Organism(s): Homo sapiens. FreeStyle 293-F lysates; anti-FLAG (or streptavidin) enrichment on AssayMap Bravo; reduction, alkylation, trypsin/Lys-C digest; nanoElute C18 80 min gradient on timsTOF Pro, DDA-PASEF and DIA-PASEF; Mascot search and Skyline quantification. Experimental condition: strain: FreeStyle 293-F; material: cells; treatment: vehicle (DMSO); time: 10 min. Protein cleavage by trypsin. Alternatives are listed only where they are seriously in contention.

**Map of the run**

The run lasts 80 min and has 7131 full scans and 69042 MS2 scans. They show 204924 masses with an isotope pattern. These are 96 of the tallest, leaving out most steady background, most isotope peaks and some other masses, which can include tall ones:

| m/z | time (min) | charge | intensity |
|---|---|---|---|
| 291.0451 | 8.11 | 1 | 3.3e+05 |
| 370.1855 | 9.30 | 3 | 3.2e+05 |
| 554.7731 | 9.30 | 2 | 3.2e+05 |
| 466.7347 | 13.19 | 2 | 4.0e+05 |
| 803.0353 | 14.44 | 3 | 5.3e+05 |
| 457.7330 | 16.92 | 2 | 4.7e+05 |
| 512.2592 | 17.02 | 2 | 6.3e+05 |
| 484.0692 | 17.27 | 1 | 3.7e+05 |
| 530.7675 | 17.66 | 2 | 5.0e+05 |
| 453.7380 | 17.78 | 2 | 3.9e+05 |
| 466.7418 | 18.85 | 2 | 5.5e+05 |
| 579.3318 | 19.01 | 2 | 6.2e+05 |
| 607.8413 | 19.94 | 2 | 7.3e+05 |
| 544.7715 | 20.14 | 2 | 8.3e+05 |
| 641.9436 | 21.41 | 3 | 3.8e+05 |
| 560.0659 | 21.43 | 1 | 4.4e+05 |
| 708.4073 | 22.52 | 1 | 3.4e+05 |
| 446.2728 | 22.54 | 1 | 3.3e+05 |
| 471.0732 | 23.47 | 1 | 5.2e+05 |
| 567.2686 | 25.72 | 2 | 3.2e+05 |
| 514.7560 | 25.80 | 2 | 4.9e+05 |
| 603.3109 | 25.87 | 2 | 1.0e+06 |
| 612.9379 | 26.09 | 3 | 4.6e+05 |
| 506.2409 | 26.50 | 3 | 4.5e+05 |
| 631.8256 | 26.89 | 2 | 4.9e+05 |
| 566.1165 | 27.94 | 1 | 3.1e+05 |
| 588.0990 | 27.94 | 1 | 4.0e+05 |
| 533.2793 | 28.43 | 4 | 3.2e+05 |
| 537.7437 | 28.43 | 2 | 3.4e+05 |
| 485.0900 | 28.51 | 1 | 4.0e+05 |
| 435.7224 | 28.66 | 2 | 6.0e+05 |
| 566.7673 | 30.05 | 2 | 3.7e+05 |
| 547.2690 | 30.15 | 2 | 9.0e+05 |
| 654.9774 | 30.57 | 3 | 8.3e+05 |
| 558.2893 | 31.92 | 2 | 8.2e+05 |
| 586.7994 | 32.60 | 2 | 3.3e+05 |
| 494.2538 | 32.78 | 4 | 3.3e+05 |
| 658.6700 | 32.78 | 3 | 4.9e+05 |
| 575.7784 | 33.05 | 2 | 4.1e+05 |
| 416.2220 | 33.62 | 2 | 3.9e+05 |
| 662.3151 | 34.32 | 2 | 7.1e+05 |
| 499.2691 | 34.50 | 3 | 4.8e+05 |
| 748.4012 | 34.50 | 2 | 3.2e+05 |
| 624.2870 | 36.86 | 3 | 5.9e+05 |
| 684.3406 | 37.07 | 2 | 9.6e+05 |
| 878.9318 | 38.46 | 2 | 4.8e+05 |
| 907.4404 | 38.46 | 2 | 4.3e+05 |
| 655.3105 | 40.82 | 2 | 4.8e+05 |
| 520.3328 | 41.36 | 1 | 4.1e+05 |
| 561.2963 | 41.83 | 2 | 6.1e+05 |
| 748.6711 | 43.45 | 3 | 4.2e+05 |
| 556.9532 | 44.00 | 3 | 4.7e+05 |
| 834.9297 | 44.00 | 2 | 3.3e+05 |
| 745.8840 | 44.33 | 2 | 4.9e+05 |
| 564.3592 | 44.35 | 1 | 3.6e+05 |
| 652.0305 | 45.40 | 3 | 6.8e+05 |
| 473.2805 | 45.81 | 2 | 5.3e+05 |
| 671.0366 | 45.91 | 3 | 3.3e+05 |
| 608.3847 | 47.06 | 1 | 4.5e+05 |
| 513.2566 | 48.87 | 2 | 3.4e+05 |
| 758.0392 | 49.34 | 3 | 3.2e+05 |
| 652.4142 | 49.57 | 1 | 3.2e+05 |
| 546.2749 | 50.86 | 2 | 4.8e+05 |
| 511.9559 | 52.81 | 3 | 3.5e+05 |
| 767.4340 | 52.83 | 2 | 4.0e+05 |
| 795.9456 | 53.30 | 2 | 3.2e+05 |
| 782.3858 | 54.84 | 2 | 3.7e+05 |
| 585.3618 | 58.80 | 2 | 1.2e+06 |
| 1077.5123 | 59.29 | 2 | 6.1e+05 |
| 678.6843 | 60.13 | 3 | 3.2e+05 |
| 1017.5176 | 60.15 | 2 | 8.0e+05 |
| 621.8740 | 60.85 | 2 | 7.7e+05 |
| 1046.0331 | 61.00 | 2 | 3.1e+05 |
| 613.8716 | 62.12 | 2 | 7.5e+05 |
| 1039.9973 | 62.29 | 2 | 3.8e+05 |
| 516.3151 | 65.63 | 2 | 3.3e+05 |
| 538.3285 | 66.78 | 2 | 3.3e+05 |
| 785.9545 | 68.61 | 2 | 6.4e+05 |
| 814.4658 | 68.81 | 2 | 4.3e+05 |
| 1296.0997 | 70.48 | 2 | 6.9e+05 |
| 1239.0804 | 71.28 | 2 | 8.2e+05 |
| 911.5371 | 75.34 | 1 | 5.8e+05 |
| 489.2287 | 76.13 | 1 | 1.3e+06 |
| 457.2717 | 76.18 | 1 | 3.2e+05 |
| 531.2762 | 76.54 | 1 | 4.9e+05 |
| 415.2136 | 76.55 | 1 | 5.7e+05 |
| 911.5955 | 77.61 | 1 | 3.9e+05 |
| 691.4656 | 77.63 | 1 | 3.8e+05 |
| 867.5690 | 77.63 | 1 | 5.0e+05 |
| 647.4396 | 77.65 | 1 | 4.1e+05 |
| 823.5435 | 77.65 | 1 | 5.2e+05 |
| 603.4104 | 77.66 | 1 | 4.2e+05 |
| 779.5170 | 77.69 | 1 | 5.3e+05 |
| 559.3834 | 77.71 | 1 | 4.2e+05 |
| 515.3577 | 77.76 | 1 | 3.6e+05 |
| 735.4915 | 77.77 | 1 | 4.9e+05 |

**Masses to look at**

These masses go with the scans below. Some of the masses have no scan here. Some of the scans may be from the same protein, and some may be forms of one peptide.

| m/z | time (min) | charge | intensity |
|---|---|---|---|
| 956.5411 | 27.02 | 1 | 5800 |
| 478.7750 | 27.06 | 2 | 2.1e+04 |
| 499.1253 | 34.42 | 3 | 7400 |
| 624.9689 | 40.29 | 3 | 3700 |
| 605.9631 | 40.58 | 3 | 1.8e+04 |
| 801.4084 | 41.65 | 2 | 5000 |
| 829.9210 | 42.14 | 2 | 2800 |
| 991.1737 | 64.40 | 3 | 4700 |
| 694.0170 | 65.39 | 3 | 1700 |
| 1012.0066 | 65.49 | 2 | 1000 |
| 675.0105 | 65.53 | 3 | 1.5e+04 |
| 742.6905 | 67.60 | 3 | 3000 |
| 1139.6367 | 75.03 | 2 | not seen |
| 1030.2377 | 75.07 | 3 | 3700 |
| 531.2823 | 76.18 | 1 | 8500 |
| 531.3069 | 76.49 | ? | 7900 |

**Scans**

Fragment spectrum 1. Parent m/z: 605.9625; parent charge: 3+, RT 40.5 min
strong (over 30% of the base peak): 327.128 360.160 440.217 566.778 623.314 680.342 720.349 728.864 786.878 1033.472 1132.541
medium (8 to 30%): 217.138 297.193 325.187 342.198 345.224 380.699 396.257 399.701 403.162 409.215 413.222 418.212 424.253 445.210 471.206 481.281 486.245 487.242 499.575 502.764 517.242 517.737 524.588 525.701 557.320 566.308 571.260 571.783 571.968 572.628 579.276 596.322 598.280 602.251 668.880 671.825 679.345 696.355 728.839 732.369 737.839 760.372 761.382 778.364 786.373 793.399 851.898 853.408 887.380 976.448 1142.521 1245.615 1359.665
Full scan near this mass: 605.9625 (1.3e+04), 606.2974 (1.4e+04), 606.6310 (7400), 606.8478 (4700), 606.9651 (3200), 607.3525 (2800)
Matched peaks:
y3	345.224
y5	623.314
y6	760.372
y7++	445.210
y8	976.448
y9	1033.472
y9++	517.242
y10	1132.541
y10++	566.778
y11	1245.615
y12	1359.665
y12++	680.342
y13++	728.864
y13+++	486.245
y14++	786.373
y14+++	524.588
y15++	851.898
b3	360.160
b5	571.260
y12-NH3++	671.825
y13-NH3++	720.349
a2	217.138
int PNI	325.187
int DPN	327.128
int PNIV	424.253
int DPNI	440.217
int PNIVG	481.281
y14++ M+1	786.878
Candidate sequences: {"IMDPNIVGSEHYDVAR": "confident, 99%"}
Source protein: ATP synthase F(1) complex subunit beta, mitochondrial (ATP5F1B, P06576)

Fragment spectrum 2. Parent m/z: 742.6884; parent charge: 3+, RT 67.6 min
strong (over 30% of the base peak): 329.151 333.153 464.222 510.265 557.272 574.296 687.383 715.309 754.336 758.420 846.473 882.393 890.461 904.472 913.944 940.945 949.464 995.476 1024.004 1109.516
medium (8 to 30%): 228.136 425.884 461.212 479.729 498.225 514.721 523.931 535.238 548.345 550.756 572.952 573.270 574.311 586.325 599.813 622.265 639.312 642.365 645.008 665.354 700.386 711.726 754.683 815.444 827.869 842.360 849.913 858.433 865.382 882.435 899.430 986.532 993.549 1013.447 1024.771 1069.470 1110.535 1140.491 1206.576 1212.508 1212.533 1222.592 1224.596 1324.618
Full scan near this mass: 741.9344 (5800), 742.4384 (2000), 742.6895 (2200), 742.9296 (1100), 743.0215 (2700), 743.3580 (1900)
Matched peaks:
y2	329.151
y6	754.336
b3	333.153
b4	461.212
b5	574.296
b6	687.383
b7	758.420
b8	815.444
b11	1222.592
b15++	849.913
b16++	913.944
b17++	949.464
b5-NH3	557.272
b17-NH3++	940.945
int PEQAF	573.270
Candidate sequences: {"GFQQILAGEYDHLPEQAFY": "confident, 99%"}
Source protein: ATP synthase F(1) complex subunit beta, mitochondrial (ATP5F1B, P06576)

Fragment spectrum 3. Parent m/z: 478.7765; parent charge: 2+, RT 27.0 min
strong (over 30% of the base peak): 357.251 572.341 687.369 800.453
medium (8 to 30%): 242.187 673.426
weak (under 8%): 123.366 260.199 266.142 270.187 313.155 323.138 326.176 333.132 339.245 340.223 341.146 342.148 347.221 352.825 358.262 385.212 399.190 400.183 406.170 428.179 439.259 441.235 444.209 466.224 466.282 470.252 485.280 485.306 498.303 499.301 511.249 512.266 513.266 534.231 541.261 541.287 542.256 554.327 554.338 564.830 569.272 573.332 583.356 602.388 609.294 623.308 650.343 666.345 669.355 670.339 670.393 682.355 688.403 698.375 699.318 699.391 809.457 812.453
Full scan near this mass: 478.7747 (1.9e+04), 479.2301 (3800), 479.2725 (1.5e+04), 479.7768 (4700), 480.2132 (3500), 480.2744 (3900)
Matched peaks:
y2	260.199
y3	357.251
y5	485.306
y6	572.341
y7	687.369
y8	800.453
b3	385.212
y3-NH3	340.223
y6-H2O	554.327
y7-H2O	669.355
y7-NH3	670.339
b5-H2O	511.249
a2	242.187
Candidate sequences: {"[Carbamidomethyl]-VLDSGAPIK": "probable, 90%"}
Source protein: ATP synthase F(1) complex subunit beta, mitochondrial (ATP5F1B, P06576)

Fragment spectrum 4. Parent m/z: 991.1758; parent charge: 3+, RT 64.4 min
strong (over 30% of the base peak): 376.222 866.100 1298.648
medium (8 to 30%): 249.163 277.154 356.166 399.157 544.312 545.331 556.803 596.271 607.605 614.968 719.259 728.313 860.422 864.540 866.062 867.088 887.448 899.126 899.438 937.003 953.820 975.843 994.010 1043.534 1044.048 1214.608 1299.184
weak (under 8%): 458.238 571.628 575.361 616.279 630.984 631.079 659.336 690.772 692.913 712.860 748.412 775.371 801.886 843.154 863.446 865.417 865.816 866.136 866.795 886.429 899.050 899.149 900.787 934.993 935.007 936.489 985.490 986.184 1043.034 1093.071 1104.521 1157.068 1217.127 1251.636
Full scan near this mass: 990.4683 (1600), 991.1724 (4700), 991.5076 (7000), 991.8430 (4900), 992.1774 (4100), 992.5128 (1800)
Matched peaks:
y10++	556.803
y18++	934.993
y20++	1043.034
y23++	1214.608
y25++	1298.648
y25+++	866.100
y26+++	899.126
b2	277.154
b3	376.222
b5	544.312
b6	659.336
b8	887.448
a2	249.163
precursor-NH3+++	985.490
y20++ M+1	1043.534
Candidate sequences: {"IYVPADDLTDPAPATTFAHLDATTVLSR": "probable, 90%"}
Source protein: ATP synthase F(1) complex subunit beta, mitochondrial (ATP5F1B, P06576)

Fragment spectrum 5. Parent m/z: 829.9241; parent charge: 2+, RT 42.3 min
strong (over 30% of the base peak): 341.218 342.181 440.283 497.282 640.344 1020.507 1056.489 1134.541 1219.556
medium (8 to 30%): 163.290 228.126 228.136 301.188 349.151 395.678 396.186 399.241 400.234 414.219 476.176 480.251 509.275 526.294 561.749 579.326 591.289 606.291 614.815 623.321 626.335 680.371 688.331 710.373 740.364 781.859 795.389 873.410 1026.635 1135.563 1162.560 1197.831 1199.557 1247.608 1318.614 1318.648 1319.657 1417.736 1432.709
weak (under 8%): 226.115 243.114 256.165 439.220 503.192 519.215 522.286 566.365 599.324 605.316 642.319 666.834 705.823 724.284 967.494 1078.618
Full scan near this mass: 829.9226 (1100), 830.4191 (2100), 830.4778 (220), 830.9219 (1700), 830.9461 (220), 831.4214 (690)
Matched peaks:
y4	400.234
y5	497.282
y6	626.335
y7	740.364
y10	1056.489
y11	1219.556
y12	1318.614
b2	228.136
b3	341.218
b4	440.283
b10	1162.560
y5-NH3	480.251
int YGQ	349.151
int QMNE	503.192
Candidate sequences: {"[Carbamidomethyl]-VALVYGQMNEPPGAR": "likely, 70%"}
Source protein: ATP synthase F(1) complex subunit beta, mitochondrial (ATP5F1B, P06576), if the peptide is right

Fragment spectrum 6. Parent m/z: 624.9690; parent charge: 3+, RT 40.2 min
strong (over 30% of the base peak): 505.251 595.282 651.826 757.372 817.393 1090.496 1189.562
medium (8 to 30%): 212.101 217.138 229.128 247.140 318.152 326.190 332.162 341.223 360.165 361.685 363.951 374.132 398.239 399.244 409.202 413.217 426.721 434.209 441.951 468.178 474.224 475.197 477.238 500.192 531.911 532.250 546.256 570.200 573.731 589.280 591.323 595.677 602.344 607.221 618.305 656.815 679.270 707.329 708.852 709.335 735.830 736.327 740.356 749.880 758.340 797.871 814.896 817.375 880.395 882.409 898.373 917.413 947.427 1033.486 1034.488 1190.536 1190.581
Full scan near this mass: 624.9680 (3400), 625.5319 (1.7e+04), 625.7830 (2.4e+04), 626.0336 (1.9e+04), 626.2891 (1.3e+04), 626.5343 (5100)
Compared with scan 1, the neutral mass is about 57.02 Da heavier. Recurring here: scan 1's b3. Moved by the same mass, divided by the ion's charge: scan 1's y6 to 817.393, y8 to 1033.486, y9 to 1090.496, y10 to 1189.562, y10++ to 595.282.
Matched peaks:
y6	817.393
y6++	409.202
y8	1033.486
y9	1090.496
y10	1189.562
y10++	595.282
y11++	651.826
y12++	708.852
y13++	757.372
y13+++	505.251
y14++	814.896
y15++	880.395
b3	360.165
b12++	707.329
y2-NH3	229.128
a2	217.138
a3	332.162
y8 M+1	1034.488
Candidate sequences: {"IMDPNIVGSEH[Carbamidomethyl]YDVAR": "possible, 60%", "IMDPNIVGSEHYD[Carbamidomethyl]VAR": "unlikely, 10%"}
Source protein: ATP synthase F(1) complex subunit beta, mitochondrial (ATP5F1B, P06576), if the peptide is right

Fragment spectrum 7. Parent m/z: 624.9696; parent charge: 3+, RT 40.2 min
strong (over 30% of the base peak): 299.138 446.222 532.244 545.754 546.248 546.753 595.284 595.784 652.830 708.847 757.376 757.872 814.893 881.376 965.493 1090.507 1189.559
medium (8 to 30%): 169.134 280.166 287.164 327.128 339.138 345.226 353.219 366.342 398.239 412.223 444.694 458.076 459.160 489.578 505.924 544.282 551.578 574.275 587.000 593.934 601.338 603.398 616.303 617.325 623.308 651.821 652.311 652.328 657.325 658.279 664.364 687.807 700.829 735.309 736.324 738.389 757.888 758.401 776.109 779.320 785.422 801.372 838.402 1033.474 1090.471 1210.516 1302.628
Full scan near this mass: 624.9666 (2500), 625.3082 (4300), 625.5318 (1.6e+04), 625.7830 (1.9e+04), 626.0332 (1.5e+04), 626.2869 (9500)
Against scan 1, the neutral mass is about 57.02 Da heavier. The peaks in common include scan 1's y3 and y5. Moved by the same mass, divided by the ion's charge: scan 1's y8 to 1033.474, y9 to 1090.507, y9++ to 545.754, y10 to 1189.559, y10++ to 595.284.
Matched peaks:
y3	345.226
y5	623.308
y8	1033.474
y9	1090.507
y9++	545.754
y10	1189.559
y10++	595.284
y11	1302.628
y11++	651.821
y12++	708.847
y13++	757.376
y14++	814.893
y11++ M+1	652.328
y11++ M+2	652.830
y13++ M+1	757.872
Candidate sequences: {"IMDPNIVGSEH[Carbamidomethyl]YDVAR": "possible, 60%", "IMDPNIVGSE[Carbamidomethyl]HYDVAR": "unlikely, 15%"}
Source protein: ATP synthase F(1) complex subunit beta, mitochondrial (ATP5F1B, P06576), if the peptide is right

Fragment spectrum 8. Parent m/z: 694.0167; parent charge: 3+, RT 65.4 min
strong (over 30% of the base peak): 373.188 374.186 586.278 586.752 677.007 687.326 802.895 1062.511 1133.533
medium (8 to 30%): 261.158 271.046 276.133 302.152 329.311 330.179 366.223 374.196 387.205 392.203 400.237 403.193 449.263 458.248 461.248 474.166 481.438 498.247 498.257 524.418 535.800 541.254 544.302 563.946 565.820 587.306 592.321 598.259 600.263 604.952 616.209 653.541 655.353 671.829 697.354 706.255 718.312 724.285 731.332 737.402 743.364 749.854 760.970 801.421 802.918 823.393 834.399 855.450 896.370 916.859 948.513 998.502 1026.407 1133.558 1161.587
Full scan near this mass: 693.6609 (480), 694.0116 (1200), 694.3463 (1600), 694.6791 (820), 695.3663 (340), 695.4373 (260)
Matched peaks:
y5	586.278
y6	687.326
y7	834.399
y9	1062.511
y10	1133.533
y14++	802.895
b2	261.158
y12-H2O++	671.829
b3-H2O	330.179
b4-H2O	458.248
int QPF	373.188
Candidate sequences: {"FLSQPFQVAEVFTGH[Carbamidomethyl]MGK": "unlikely, 25%", "FLSQPFQVAEVFTGHM[Carbamidomethyl]GK": "unlikely, 15%"}
Source protein: ATP synthase F(1) complex subunit beta, mitochondrial (ATP5F1B, P06576), if the peptide is right

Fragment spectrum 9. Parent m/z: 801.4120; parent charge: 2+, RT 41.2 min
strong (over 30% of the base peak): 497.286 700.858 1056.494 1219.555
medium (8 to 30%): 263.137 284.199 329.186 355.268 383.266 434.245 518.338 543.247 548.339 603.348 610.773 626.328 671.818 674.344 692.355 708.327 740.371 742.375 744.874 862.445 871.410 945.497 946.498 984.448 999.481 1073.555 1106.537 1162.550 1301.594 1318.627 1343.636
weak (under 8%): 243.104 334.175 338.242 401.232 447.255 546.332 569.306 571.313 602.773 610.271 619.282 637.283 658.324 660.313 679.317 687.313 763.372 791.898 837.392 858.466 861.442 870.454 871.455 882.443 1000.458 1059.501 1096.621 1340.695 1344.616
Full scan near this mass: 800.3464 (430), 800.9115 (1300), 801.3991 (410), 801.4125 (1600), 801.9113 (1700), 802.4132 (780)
Matched peaks:
y5	497.286
y6	626.328
y7	740.371
y8	871.410
y9	999.481
y10	1056.494
y11	1219.555
y12	1318.627
b3	284.199
b4	383.266
b5	546.332
b6	603.348
b8	862.445
y12-NH3	1301.594
a5	518.338
Candidate sequences: {"VALVYGQMNEPPGAR": "confident, 99%"}
Source protein: ATP synthase F(1) complex subunit beta, mitochondrial (ATP5F1B, P06576)
Probable co-eluting peptide: LSPETQSAIEQEIR [z=2] - y5 674.344, y7 858.466, y8 945.497, y9 1073.555

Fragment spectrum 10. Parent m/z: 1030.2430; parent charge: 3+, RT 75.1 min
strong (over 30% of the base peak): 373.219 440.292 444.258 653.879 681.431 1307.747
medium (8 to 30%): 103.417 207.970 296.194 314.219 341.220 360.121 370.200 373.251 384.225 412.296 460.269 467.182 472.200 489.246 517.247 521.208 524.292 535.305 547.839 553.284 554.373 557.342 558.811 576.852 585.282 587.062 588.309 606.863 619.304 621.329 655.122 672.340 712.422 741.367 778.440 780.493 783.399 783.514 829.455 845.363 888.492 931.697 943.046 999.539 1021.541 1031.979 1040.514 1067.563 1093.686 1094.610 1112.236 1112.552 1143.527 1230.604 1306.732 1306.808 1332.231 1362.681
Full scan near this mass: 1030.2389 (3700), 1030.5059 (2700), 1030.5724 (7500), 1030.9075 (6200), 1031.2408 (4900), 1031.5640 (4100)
Matched peaks:
y5	588.309
y9	999.539
y12	1306.732
y12++	653.879
b3	341.220
b4	440.292
b7	681.431
b8	780.493
Candidate sequences: {"[Carbamidomethyl]-IVAVIGAVVDVQFDEGLPPILNALEVQGR": "possible, 40%"}
Source protein: ATP synthase F(1) complex subunit beta, mitochondrial (ATP5F1B, P06576), if the peptide is right

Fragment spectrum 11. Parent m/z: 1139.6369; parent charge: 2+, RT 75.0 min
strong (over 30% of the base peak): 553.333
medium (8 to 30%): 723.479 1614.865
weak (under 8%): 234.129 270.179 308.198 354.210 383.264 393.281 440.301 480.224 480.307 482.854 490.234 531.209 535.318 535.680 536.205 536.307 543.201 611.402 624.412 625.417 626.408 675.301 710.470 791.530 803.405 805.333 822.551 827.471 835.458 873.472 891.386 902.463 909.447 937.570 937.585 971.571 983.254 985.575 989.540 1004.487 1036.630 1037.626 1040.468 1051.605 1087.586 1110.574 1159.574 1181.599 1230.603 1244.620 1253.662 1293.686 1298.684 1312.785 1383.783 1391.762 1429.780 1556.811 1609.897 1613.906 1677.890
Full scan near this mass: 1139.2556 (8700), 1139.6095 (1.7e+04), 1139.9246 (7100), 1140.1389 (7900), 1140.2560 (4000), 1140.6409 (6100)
Matched peaks:
y5	553.333
b4	383.264
b7	624.412
b8	723.479
b9	822.551
b10	937.570
b11	1036.630
y5-NH3	536.307
y8-NH3	835.458
int VAV	270.179
int LPP	308.198
Candidate sequences: {"IVAVIGAVVDVQFDEGLPPILN": "probable, 90%"}
Source protein: ATP synthase F(1) complex subunit beta, mitochondrial (ATP5F1B, P06576)

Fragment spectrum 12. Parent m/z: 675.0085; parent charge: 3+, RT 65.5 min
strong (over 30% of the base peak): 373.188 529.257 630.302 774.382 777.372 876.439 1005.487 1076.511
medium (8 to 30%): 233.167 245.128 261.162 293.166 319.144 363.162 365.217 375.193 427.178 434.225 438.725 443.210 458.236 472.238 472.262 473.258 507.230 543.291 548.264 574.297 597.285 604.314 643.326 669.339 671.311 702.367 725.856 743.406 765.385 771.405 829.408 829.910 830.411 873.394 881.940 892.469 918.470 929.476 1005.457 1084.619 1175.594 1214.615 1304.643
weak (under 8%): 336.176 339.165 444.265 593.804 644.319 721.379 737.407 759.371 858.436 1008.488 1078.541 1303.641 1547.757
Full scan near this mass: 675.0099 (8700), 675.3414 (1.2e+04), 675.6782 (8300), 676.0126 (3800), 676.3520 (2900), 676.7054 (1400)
Matched peaks:
y4	472.238
y5	529.257
y6	630.302
y7	777.372
y8	876.439
y8++	438.725
y9	1005.487
y10	1076.511
y11	1175.594
y12	1303.641
y13++	725.856
y14	1547.757
y14++	774.382
y16++	881.940
b2	261.162
y7-H2O	759.371
y8-H2O	858.436
y12-H2O++	643.326
y14-H2O++	765.385
y15-H2O++	829.408
y15-NH3++	829.910
b4-H2O	458.236
b6-H2O	702.367
b7-H2O	830.411
b8-H2O	929.476
a2	233.167
precursor-NH3+++	669.339
int PF	245.128
int QPF	373.188
int TGHM	427.178
int PFQVA	543.291
Candidate sequences: {"FLSQPFQVAEVFTGHMGK": "confident, 99%"}
Source protein: ATP synthase F(1) complex subunit beta, mitochondrial (ATP5F1B, P06576)

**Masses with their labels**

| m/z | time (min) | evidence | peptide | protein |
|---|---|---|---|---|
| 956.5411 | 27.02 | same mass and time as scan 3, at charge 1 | [Carbamidomethyl]-VLDSGAPIK | ATP5F1B |
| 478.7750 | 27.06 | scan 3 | [Carbamidomethyl]-VLDSGAPIK | ATP5F1B |
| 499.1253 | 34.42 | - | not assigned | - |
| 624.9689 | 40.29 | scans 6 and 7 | IMDPNIVGSEH[Carbamidomethyl]YDVAR (uncertain) | ATP5F1B, if the peptide is right |
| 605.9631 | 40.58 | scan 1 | IMDPNIVGSEHYDVAR | ATP5F1B |
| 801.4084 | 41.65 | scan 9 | VALVYGQMNEPPGAR | ATP5F1B |
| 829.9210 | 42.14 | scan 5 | [Carbamidomethyl]-VALVYGQMNEPPGAR (uncertain) | ATP5F1B, if the peptide is right |
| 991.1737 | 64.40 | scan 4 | IYVPADDLTDPAPATTFAHLDATTVLSR | ATP5F1B |
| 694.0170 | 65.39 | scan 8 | FLSQPFQVAEVFTGH[Carbamidomethyl]MGK (only a guess) | ATP5F1B, if the peptide is right |
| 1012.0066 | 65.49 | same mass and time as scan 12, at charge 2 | FLSQPFQVAEVFTGHMGK | ATP5F1B |
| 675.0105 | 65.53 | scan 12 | FLSQPFQVAEVFTGHMGK | ATP5F1B |
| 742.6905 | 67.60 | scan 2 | GFQQILAGEYDHLPEQAFY | ATP5F1B |
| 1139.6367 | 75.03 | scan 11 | IVAVIGAVVDVQFDEGLPPILN | ATP5F1B |
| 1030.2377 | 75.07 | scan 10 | [Carbamidomethyl]-IVAVIGAVVDVQFDEGLPPILNALEVQGR (only a guess) | ATP5F1B, if the peptide is right |
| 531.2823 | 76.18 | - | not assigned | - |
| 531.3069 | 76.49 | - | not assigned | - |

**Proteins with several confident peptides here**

- Scans 1, 2, 3, 4, 9, 11 and 12: 7 peptides of ATP synthase F(1) complex subunit beta, mitochondrial (ATP5F1B, P06576). These scans cover residues 63-84, 125-133, 265-279, 360-387, 407-422, 463-480 and 490-508 of its 529 residues. Scans 5, 6, 7, 8 and 10 may belong here too.